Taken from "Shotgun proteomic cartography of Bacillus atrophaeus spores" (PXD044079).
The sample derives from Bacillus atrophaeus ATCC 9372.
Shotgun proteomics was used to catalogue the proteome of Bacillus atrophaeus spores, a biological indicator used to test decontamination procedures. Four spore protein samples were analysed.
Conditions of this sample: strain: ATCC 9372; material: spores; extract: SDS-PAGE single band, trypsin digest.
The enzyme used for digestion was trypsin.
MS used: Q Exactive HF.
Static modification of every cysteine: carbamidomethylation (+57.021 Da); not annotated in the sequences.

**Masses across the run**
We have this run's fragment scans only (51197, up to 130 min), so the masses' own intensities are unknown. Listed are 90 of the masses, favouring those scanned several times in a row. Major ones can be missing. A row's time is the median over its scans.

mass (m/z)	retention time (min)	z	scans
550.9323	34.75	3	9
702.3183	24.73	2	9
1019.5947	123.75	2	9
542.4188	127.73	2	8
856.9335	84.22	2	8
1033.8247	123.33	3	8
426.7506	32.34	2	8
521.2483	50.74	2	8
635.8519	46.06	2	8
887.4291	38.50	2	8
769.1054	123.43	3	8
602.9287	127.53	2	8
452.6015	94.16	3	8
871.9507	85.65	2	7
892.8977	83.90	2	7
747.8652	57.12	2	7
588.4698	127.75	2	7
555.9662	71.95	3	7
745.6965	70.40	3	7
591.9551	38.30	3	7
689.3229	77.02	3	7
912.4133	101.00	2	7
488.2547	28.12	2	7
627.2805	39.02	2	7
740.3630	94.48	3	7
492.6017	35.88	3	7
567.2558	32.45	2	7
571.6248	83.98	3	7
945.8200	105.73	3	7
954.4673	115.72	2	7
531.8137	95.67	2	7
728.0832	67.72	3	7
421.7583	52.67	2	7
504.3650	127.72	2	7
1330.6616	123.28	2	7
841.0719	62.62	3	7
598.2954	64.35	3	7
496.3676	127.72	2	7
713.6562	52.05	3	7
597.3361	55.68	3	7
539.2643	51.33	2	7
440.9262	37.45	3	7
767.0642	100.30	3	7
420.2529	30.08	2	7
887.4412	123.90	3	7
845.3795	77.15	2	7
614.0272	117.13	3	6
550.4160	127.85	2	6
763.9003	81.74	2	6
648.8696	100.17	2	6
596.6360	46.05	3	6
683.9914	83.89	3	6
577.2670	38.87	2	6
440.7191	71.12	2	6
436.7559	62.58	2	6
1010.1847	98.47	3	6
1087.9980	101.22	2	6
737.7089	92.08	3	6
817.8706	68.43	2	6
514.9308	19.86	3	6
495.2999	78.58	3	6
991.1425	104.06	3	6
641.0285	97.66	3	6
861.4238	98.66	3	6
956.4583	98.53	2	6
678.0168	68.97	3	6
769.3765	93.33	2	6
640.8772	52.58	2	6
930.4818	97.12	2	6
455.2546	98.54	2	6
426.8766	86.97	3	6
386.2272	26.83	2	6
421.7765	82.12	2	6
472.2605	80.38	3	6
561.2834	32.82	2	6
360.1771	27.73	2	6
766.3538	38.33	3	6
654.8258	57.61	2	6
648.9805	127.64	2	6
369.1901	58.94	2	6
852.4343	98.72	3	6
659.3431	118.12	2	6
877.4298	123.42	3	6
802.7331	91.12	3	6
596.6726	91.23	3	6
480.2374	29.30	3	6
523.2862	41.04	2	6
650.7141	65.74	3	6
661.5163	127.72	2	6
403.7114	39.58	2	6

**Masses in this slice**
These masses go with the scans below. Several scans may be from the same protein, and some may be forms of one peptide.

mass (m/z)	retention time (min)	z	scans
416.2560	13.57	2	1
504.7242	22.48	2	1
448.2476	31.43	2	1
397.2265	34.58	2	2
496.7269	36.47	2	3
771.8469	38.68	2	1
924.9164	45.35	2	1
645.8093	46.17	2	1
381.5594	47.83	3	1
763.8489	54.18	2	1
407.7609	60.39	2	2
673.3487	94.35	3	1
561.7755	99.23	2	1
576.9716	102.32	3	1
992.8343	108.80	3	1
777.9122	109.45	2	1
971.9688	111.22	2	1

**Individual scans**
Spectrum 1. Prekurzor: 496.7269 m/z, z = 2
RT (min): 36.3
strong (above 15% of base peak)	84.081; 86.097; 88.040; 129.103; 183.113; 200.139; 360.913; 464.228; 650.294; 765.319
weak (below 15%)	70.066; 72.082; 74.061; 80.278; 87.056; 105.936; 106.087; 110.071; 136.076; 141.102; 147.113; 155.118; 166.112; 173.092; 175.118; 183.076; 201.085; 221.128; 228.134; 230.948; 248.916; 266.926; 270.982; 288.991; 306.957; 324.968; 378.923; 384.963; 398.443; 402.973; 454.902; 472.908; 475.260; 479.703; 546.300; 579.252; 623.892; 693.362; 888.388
Assigned peaks: {"175.12": "y1 +R", "464.23": "y4 +TGM", "579.25": "y5 +D", "650.29": "y6 +A", "765.32": "y7 +D", "228.13": "b2 +NI", "87.06": "a1", "200.14": "a2", "74.06": "imm. T", "86.10": "imm. L/I", "88.04": "imm. D"}
Match: NIDADTGMR - 0.99
From: Flotillin-like protein FloA (floA, A0ABM5LZ58)

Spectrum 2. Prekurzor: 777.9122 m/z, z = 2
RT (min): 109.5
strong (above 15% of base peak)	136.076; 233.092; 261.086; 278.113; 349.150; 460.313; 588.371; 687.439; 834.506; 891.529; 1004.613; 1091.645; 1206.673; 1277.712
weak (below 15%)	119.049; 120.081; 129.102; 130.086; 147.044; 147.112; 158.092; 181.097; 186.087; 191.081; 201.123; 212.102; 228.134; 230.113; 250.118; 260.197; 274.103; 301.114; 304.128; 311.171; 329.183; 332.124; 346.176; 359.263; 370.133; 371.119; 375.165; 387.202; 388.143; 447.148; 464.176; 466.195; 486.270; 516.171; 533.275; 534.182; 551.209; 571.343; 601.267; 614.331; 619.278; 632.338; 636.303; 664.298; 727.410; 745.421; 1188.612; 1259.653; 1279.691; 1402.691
Assigned peaks: {"147.11": "y1 +K", "260.20": "y2 +L", "359.26": "y3 +V", "460.31": "y4 +T", "588.37": "y5 +Q", "687.44": "y6 +V", "834.51": "y7 +F", "891.53": "y8 +G", "1004.61": "y9 +L", "1091.65": "y10 +S", "1206.67": "y11 +D", "1277.71": "y12 +A", "278.11": "b2 +YN", "349.15": "b3 +A", "464.18": "b4 +D", "551.21": "b5 +S", "664.30": "b6 +L", "129.10": "y1-H2O", "130.09": "y1-NH3", "571.34": "y5-NH3", "261.09": "b2-NH3", "332.12": "b3-NH3", "447.15": "b4-NH3", "534.18": "b5-NH3", "250.12": "a2", "158.09": "NA-CO internal", "186.09": "NA internal", "201.12": "SL internal", "212.10": "QT-H2O internal", "228.13": "VQ internal", "230.11": "QT internal", "274.10": "ADS internal", "301.11": "NAD internal", "311.17": "VQT-H2O internal", "329.18": "VQT internal", "388.14": "NADS internal", "120.08": "imm. F", "136.08": "imm. Y"}
Match: YNADSLGFVQTVLK - 0.99
From: Inner spore coat protein (BATR1942_18400, A0ABM5M311)

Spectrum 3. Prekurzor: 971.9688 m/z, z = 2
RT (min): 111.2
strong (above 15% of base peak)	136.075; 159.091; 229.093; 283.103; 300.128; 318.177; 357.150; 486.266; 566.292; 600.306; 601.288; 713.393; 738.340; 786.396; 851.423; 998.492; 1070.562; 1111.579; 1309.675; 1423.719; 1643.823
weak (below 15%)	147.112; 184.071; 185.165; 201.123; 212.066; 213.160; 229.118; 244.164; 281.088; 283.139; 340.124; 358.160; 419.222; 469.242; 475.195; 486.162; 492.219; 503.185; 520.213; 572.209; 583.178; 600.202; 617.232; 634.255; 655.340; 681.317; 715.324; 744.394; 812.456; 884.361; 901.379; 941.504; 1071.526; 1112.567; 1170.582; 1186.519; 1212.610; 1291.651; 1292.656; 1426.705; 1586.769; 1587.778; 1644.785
Assigned peaks: {"147.11": "y1 +K", "318.18": "y3 +GN", "419.22": "y4 +T", "566.29": "y5 +F", "681.32": "y6 +D", "738.34": "y7 +G", "851.42": "y8 +L", "998.49": "y9 +F", "1111.58": "y10 +L", "1212.61": "y11 +T", "1309.68": "y12 +P", "655.34": "y12^2", "1423.72": "y13 +N", "1586.77": "y14 +Y", "229.09": "b2 +NN", "300.13": "b3 +A", "357.15": "b4 +G", "520.21": "b5 +Y", "634.26": "b6 +N", "1291.65": "y12-H2O", "1292.66": "y12-NH3", "212.07": "b2-NH3", "283.10": "b3-NH3", "340.12": "b4-NH3", "503.19": "b5-NH3", "617.23": "b6-NH3", "492.22": "a5", "136.08": "imm. Y", "1587.78": "y14 13C"}
Match: NNAGYNPTLFLGDFTGNK - 0.99
From: Inner spore coat protein (BATR1942_18400, A0ABM5M311)
Probably mixed in: MQNNINGEWVDSTGAEVEEVINPANGK (3+, m/z 972.45): y5 486.27, y6 600.31, y7 713.39, y8 812.46, b8 901.38, y9 941.50, b10 1186.52, y14 1426.71

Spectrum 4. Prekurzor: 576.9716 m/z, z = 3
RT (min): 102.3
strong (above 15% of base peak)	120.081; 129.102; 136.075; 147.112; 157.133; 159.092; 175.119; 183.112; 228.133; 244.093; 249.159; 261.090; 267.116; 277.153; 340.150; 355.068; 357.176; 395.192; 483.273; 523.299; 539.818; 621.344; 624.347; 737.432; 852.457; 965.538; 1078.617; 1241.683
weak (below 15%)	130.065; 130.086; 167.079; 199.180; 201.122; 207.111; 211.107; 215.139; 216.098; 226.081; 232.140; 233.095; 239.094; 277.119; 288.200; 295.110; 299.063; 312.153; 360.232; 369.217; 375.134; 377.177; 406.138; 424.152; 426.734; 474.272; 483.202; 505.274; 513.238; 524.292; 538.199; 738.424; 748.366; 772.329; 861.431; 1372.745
Assigned peaks: {"175.12": "y1 +R", "232.14": "y2 +G", "360.23": "y3 +K", "523.30": "y4 +Y", "624.35": "y5 +T", "737.43": "y6 +L", "369.22": "y6^2", "852.46": "y7 +D", "426.73": "y7^2", "965.54": "y8 +L", "483.27": "y8^2", "1078.62": "y9 +I", "539.82": "y9^2", "1241.68": "y10 +Y", "621.34": "y10^2", "1372.75": "y11 +M", "228.13": "b2 +LN", "357.18": "b3 +E", "474.27": "y8-H2O^2", "211.11": "b2-NH3", "340.15": "b3-NH3", "215.14": "LT internal", "216.10": "NE-CO internal", "226.08": "NE-H2O internal", "233.10": "EM-CO internal", "244.09": "NE internal", "249.16": "YI-CO internal", "261.09": "EM internal", "267.12": "MY-CO internal", "277.15": "YI internal", "295.11": "MY internal", "375.13": "NEM internal", "424.15": "EMY internal", "538.20": "NEMY internal", "136.08": "imm. Y"}
Match: LNEMYILDLTYKGR - 0.99
From: Inner spore coat protein (BATR1942_18400, A0ABM5M311)

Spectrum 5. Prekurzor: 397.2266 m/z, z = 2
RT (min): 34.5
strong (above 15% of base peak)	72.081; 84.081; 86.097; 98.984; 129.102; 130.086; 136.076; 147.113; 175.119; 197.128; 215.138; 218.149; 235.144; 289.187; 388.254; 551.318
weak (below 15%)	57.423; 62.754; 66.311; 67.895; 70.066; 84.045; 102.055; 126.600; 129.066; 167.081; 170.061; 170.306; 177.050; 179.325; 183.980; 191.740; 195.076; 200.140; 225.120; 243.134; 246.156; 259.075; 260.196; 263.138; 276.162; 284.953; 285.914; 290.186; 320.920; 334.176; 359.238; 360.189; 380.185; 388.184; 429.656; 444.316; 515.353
Assigned peaks: {"147.11": "y1 +K", "218.15": "y2 +A", "289.19": "y3 +A", "388.25": "y4 +V", "551.32": "y5 +Y", "276.16": "y5^2", "243.13": "b2 +EI", "129.10": "y1-H2O", "130.09": "y1-NH3", "200.14": "y2-H2O", "225.12": "b2-H2O", "388.18": "b3-H2O", "102.06": "a1", "215.14": "a2", "235.14": "YV-CO internal", "263.14": "YV internal", "334.18": "YVA internal", "72.08": "imm. V", "84.05": "imm. E-H2O", "84.08": "imm. K-NH3", "86.10": "imm. L/I", "136.08": "imm. Y"}
Match: EIYVAAK - 0.90; alternatively ELYVAAK - 0.10
From: Probable transcriptional regulatory protein BATR1942_01025 (BATR1942_01025, A0ABM5LTS8)

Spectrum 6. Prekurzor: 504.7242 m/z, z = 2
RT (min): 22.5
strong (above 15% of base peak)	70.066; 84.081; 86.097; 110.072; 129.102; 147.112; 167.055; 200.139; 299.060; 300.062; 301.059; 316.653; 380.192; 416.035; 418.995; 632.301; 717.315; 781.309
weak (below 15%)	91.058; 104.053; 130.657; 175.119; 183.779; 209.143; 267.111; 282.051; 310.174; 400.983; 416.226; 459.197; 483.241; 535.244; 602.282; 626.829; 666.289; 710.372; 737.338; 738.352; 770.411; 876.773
Compared with scan 1, the neutral mass is about 15.99 Da heavier. The peaks in common include scan 1's y1. Shifted by that mass: scan 1's y6 to 666.29, y7 to 781.31.
Assigned peaks: {"175.12": "y1 +R", "666.29": "y6", "781.31": "y7 +D", "416.23": "y4-CH4SO", "717.32": "y7-CH4SO", "200.14": "a2", "86.10": "imm. L/I", "104.05": "imm. M"}
Match: NIDADTGM[Oxidation]R - 0.90
From: Flotillin-like protein FloA (floA, A0ABM5LZ58)

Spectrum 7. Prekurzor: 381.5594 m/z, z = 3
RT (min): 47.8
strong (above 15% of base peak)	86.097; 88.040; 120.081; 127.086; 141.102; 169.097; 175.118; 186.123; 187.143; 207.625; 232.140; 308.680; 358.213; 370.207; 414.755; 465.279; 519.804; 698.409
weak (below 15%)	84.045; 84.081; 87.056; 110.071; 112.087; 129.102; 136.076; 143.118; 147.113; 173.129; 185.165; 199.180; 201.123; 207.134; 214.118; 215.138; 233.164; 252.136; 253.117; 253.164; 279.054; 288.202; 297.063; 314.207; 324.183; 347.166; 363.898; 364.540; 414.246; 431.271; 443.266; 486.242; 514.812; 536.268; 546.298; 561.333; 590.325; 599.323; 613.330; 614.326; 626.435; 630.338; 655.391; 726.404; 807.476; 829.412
Assigned peaks: {"175.12": "y1 +R", "232.14": "y2 +G", "347.17": "y3 +D", "252.14": "y4^2 +R", "308.68": "y5^2 +I", "358.21": "y6^2 +V", "414.76": "y7^2 +L", "465.28": "y8^2 +T", "514.81": "y9^2 +V", "214.12": "b2 +NV", "486.24": "y4-NH3", "599.32": "y5-NH3", "87.06": "a1", "186.12": "a2", "173.13": "VT-CO internal", "187.14": "TL-CO internal", "201.12": "VT internal", "215.14": "TL internal", "314.21": "VTL internal", "86.10": "imm. L/I", "88.04": "imm. D", "112.09": "imm. R-NH3"}
Match: NVTLVIRDGR - 0.99
From: Inner spore coat protein (BATR1942_18400, A0ABM5M311)

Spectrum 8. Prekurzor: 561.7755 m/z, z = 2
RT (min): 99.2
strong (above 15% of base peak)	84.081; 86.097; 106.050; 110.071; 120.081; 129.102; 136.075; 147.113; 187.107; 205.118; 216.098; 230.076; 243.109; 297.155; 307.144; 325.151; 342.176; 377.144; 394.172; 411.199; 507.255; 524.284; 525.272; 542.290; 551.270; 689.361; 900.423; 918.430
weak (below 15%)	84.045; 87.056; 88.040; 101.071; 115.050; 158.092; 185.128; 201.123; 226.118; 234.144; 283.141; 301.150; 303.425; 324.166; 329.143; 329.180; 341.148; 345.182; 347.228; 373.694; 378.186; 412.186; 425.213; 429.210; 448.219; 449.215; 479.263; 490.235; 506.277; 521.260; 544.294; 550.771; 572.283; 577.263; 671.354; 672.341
Assigned peaks: {"106.05": "y1 +S", "205.12": "y2 +V", "243.11": "b2 +QN", "342.18": "b3 +V", "429.21": "b4 +S", "542.29": "b5 +I", "689.36": "b6 +F", "918.43": "b9 +GGD", "88.04": "y1-H2O", "187.11": "y2-H2O", "324.17": "b3-H2O", "325.15": "b3-NH3", "411.20": "b4-H2O", "412.19": "b4-NH3", "524.28": "b5-H2O", "525.27": "b5-NH3", "671.35": "b6-H2O", "672.34": "b6-NH3", "900.42": "b9-H2O", "101.07": "a1", "115.05": "GG internal", "201.12": "SI internal", "230.08": "GGD internal", "283.14": "NVS-H2O internal", "301.15": "NVS internal", "329.14": "GGDV internal", "377.14": "FGGD internal", "84.05": "imm. Q-NH3", "86.10": "imm. L/I", "87.06": "imm. N", "120.08": "imm. F"}
Match: QNVSIFGGDVS - 0.99
From: Inner spore coat protein (BATR1942_18400, A0ABM5M311)

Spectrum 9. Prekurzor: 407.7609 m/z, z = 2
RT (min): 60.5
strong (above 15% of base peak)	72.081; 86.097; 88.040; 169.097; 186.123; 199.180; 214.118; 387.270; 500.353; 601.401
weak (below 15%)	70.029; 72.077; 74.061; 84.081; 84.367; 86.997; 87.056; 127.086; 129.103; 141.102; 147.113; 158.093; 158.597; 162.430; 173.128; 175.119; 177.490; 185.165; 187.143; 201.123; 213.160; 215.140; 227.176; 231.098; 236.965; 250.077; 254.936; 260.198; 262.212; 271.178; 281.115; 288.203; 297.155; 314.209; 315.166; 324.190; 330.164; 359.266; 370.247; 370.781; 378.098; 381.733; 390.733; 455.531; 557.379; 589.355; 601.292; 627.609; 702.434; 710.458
Assigned peaks: {"175.12": "y1 +R", "288.20": "y2 +I", "387.27": "y3 +V", "500.35": "y4 +L", "601.40": "y5 +T", "214.12": "b2 +NV", "315.17": "b3 +T", "158.09": "y1-NH3", "271.18": "y2-NH3", "370.25": "y3-NH3", "297.16": "b3-H2O", "87.06": "a1", "186.12": "a2", "173.13": "VT-CO internal", "185.17": "LV-CO internal", "187.14": "TL-CO internal", "201.12": "VT internal", "213.16": "LV internal", "215.14": "TL internal", "314.21": "VTL internal", "72.08": "imm. V", "74.06": "imm. T", "86.10": "imm. L/I"}
Match: NVTLVIR - 0.99
From: Inner spore coat protein (BATR1942_18400, A0ABM5M311)

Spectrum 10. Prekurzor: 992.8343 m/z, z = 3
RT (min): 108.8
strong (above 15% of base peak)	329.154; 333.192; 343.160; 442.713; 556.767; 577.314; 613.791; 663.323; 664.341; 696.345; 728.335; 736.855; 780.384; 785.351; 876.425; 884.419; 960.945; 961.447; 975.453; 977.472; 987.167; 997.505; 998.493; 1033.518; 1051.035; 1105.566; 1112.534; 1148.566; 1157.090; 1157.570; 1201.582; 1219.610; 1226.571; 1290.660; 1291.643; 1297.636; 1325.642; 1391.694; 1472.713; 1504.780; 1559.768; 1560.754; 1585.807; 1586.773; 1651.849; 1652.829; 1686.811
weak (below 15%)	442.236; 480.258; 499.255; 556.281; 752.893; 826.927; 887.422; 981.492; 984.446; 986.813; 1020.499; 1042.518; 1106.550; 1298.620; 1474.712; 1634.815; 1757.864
Assigned peaks: {"333.19": "y2 +WK", "480.26": "y3 +F", "577.31": "y4 +P", "664.34": "y5 +S", "876.43": "y7 +PD", "977.47": "y8 +T", "1105.57": "y9 +K", "1219.61": "y10 +N", "1290.66": "y11 +A", "1391.69": "y12 +T", "696.35": "y12^2", "1504.78": "y13 +L", "752.89": "y13^2", "1651.85": "y14 +F", "329.15": "b3 +RGD", "442.24": "b4 +I", "556.28": "b5 +N", "728.34": "b7 +GD", "785.35": "b8 +G", "884.42": "b9 +V", "442.71": "b9^2", "997.51": "b10 +I", "499.26": "b10^2", "1112.53": "b11 +D", "556.77": "b11^2", "1226.57": "b12 +N", "613.79": "b12^2", "1325.64": "b13 +V", "663.32": "b13^2", "1472.71": "b14 +F", "736.86": "b14^2", "1585.81": "b15 +L", "1757.86": "b17 +TA", "1051.04": "b20^2 +NKT", "1157.09": "b22^2 +PD", "1201.58": "y10-H2O", "1634.82": "y14-NH3", "981.49": "y17-H2O^2", "1042.52": "b20-NH3^2", "1148.57": "b22-NH3^2", "986.81": "prec-H2O^3", "987.17": "prec-NH3^3", "343.16": "DIN internal"}
Match: RGDINGDGVIDNVFLTANKTPDSPFWK - 0.99
From: Inner spore coat protein (BATR1942_18400, A0ABM5M311)

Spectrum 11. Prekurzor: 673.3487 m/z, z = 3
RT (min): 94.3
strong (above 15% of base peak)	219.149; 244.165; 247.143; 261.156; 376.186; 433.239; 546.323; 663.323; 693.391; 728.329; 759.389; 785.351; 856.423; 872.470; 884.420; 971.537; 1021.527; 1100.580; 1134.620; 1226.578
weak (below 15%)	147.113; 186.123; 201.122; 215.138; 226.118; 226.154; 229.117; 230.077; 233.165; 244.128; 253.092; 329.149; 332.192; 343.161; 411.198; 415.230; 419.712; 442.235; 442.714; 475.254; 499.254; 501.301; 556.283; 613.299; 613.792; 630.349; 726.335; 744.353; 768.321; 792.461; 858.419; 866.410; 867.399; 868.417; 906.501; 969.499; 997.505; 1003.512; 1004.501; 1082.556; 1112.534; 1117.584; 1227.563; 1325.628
Relative to scan 10, the neutral mass is about 958.46 Da lighter. Shared peaks include scan 10's b9^2, b10, b10^2, b11, b12, b12^2, b13 and b13^2. Moved by the same mass: scan 10's y9 to 147.11 (y1 here), y10 to 261.16 (y2 here), y12 to 433.24 (y4 here), y13 to 546.32 (y5 here), y14 to 693.39 (y6 here).
Assigned peaks: {"147.11": "y1 +K", "261.16": "y2 +N", "332.19": "y3 +A", "433.24": "y4 +T", "546.32": "y5 +L", "693.39": "y6 +F", "792.46": "y7 +V", "906.50": "y8 +N", "1021.53": "y9 +D", "1134.62": "y10 +I", "442.24": "b4", "556.28": "b5 +N", "613.30": "b6 +G", "728.33": "b7 +D", "785.35": "b8 +G", "884.42": "b9 +V", "442.71": "b9^2", "997.51": "b10 +I", "499.25": "b10^2", "1112.53": "b11 +D", "1226.58": "b12 +N", "613.79": "b12^2", "1325.63": "b13 +V", "663.32": "b13^2", "244.13": "y2-NH3", "415.23": "y4-H2O", "1003.51": "y9-H2O", "1004.50": "y9-NH3", "1117.58": "y10-NH3", "768.32": "b8-NH3", "866.41": "b9-H2O", "867.40": "b9-NH3", "856.42": "a9", "201.12": "DI-CO internal", "215.14": "LT internal", "229.12": "DI internal", "230.08": "DN internal", "343.16": "DIN internal"}
Match: RGDINGDGVIDNVFLTANK - 0.99
From: Inner spore coat protein (BATR1942_18400, A0ABM5M311)
Probably mixed in: FVEVLEESGLPK (2+, m/z 673.86): y2 244.17, b2 247.14, b3 376.19, b4 475.25, y5 501.30, y6 630.35, y7 759.39, y8 872.47, y9 971.54, y10 1100.58

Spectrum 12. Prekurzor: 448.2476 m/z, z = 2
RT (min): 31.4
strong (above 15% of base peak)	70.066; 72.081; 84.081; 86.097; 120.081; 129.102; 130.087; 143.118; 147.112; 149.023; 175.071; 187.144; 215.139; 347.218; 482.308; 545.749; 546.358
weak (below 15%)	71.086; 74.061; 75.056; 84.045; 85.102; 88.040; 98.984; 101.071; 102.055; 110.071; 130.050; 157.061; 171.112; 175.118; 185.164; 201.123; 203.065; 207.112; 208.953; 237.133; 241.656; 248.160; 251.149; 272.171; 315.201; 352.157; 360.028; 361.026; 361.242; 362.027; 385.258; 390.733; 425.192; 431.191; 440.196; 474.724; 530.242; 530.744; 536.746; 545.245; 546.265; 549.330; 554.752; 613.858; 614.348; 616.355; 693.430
Assigned peaks: {"147.11": "y1 +K", "248.16": "y2 +T", "361.24": "y3 +L", "546.36": "y5 +GK", "693.43": "y6 +F", "347.22": "y6^2", "390.73": "y7^2 +S", "203.07": "b2 +DS", "129.10": "y1-H2O", "130.09": "y1-NH3", "88.04": "a1", "175.07": "a2", "74.06": "imm. T", "84.08": "imm. K-NH3", "86.10": "imm. L/I", "120.08": "imm. F"}
Match: DSFGKLTK - 0.99
From: Flotillin-like protein FloA (floA, A0ABM5LZ58)

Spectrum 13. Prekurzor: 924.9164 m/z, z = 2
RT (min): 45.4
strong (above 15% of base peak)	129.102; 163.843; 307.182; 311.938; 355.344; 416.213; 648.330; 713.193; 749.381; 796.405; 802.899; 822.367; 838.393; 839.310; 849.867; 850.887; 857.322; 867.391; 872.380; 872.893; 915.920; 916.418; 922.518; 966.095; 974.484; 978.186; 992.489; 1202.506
Assigned peaks: {"857.32": "y8", "867.39": "y16^2", "648.33": "b6", "749.38": "b7 +T", "992.49": "b9 +KD", "872.38": "b16^2", "839.31": "y8-H2O", "974.48": "b9-H2O", "915.92": "prec-H2O^2", "916.42": "prec-NH3^2"}
Match: DSFGKLTKDPADDDHTS - 0.90
From: Flotillin-like protein FloA (floA, A0ABM5LZ58)

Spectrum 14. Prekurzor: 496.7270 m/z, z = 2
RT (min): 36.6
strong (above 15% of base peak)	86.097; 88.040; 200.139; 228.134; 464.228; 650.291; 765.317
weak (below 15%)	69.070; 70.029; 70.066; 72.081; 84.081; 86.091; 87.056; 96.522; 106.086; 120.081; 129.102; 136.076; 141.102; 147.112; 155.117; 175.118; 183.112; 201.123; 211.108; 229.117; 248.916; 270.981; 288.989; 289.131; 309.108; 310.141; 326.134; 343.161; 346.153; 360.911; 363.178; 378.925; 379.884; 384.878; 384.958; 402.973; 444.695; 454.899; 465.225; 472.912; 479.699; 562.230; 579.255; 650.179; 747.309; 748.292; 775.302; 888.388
The same precursor as scan 1 and at about the same time. Recurring here: scan 1's b2, y1, y4, y5, y6 and y7.
Assigned peaks: {"175.12": "y1 +R", "363.18": "y3 +GM", "464.23": "y4 +T", "579.26": "y5 +D", "650.29": "y6 +A", "765.32": "y7 +D", "228.13": "b2 +NI", "343.16": "b3 +D", "289.13": "y2-NH3", "346.15": "y3-NH3", "562.23": "y5-NH3", "747.31": "y7-H2O", "748.29": "y7-NH3", "211.11": "b2-NH3", "326.13": "b3-NH3", "87.06": "a1", "200.14": "a2", "201.12": "ID-CO internal", "229.12": "ID internal", "86.10": "imm. L/I", "88.04": "imm. D"}
Match: NIDADTGMR - 0.99
From: Flotillin-like protein FloA (floA, A0ABM5LZ58)

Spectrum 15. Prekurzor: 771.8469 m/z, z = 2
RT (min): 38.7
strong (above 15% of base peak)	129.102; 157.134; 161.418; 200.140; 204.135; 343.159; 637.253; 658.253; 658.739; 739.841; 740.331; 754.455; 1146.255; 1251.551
Assigned peaks: {"204.14": "y2 +GK", "343.16": "b3 +NID", "129.10": "y1-H2O", "200.14": "a2"}
Match: NIDADTGM[Oxidation]RDSFGK - 0.60
From: Flotillin-like protein FloA (floA, A0ABM5LZ58), if the peptide is right

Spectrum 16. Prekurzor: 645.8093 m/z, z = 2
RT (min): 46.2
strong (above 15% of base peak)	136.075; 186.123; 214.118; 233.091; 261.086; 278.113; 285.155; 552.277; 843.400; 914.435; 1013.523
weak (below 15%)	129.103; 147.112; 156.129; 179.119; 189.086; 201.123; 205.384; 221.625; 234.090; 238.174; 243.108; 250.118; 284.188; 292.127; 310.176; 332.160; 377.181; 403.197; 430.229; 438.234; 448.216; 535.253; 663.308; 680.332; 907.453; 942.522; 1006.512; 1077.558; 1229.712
Assigned peaks: {"147.11": "y1 +K", "310.18": "y2 +Y", "438.23": "y3 +Q", "552.28": "y4 +N", "680.33": "y5 +Q", "843.40": "y6 +Y", "914.44": "y7 +A", "278.11": "b2 +YN", "377.18": "b3 +V", "448.22": "b4 +A", "129.10": "y1-H2O", "535.25": "y4-NH3", "663.31": "y5-NH3", "332.16": "y5-NH3^2", "261.09": "b2-NH3", "250.12": "a2", "186.12": "NV-CO internal", "214.12": "NV internal", "243.11": "QN internal", "285.16": "NVA internal", "292.13": "YQ internal", "136.08": "imm. Y"}
Match: YNVAYQNQYK - 0.99
From: Inner spore coat protein (BATR1942_18400, A0ABM5M311)

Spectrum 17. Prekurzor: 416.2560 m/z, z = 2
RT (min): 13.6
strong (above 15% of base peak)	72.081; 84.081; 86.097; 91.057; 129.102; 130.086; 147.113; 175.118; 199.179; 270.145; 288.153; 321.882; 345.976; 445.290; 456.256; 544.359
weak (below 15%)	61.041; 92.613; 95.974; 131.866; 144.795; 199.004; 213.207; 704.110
Assigned peaks: {"175.12": "y1 +R", "445.29": "y4 +AAK", "544.36": "y5 +V", "288.15": "b3 +SSI", "270.15": "b3-H2O", "72.08": "imm. V", "84.08": "imm. K-NH3", "86.10": "imm. L/I"}
Match: SSIVAAKR - 0.90
From: Inner spore coat protein (BATR1942_18400, A0ABM5M311)

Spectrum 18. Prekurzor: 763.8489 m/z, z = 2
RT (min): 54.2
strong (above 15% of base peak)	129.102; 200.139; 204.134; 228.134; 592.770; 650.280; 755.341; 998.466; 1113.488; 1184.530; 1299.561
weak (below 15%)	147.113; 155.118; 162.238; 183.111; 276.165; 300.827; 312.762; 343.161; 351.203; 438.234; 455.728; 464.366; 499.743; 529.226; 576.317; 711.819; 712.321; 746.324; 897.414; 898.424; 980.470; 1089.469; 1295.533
Against scan 14, this peptide measures about 534.24 Da heavier. Recurring here: scan 14's b2 and b3. Moved by the same mass: scan 14's y3 to 897.41 (y8 here), y4 to 998.47 (y9 here), y5 to 1113.49 (y10 here), y6 to 1184.53 (y11 here), y7 to 1299.56 (y12 here).
Assigned peaks: {"147.11": "y1 +K", "204.13": "y2 +G", "351.20": "y3 +F", "438.23": "y4 +S", "897.41": "y8", "998.47": "y9 +T", "499.74": "y9^2", "1113.49": "y10 +D", "1184.53": "y11 +A", "592.77": "y11^2", "1299.56": "y12 +D", "650.28": "y12^2", "228.13": "b2 +NI", "343.16": "b3 +D", "529.23": "b5 +AD", "1089.47": "b10", "129.10": "y1-H2O", "980.47": "y9-H2O", "200.14": "a2", "755.34": "prec-NH3^2", "898.42": "y8 13C"}
Match: NIDADTGMRDSFGK - 0.99
From: Flotillin-like protein FloA (floA, A0ABM5LZ58)

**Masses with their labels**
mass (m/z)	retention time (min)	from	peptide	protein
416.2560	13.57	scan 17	SSIVAAKR	Inner spore coat protein (A0ABM5M311)
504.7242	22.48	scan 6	NIDADTGM[Oxidation]R	floA
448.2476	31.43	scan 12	DSFGKLTK	floA
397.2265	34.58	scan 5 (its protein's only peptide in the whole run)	EIYVAAK	Probable transcriptional regulatory protein BATR1942_01025 (A0ABM5LTS8) (rests on one peptide)
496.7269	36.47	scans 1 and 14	NIDADTGMR	floA
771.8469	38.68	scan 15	NIDADTGM[Oxidation]RDSFGK (uncertain)	floA, if the peptide is right
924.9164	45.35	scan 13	DSFGKLTKDPADDDHTS	floA
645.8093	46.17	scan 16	YNVAYQNQYK	Inner spore coat protein (A0ABM5M311)
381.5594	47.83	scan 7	NVTLVIRDGR	Inner spore coat protein (A0ABM5M311)
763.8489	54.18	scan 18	NIDADTGMRDSFGK	floA
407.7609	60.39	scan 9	NVTLVIR	Inner spore coat protein (A0ABM5M311)
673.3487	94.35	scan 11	RGDINGDGVIDNVFLTANK	Inner spore coat protein (A0ABM5M311)
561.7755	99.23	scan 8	QNVSIFGGDVS	Inner spore coat protein (A0ABM5M311)
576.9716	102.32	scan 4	LNEMYILDLTYKGR	Inner spore coat protein (A0ABM5M311)
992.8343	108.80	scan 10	RGDINGDGVIDNVFLTANKTPDSPFWK	Inner spore coat protein (A0ABM5M311)
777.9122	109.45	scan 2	YNADSLGFVQTVLK	Inner spore coat protein (A0ABM5M311)
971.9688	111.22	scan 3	NNAGYNPTLFLGDFTGNK	Inner spore coat protein (A0ABM5M311)

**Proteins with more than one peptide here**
- Scans 1, 6, 12, 13, 14 and 18: 4 peptides of Flotillin-like protein FloA (floA, A0ABM5LZ58). These scans cover residues 306-331 of its 331 residues. Scan 15 may belong here too.
- Scans 2, 3, 4, 7, 8, 9, 10, 11, 16 and 17: 10 peptides of Inner spore coat protein (BATR1942_18400, A0ABM5M311). These scans cover residues 72-115, 126-143, 187-196, 204-217, 267-280 and 291-301 of its 301 residues.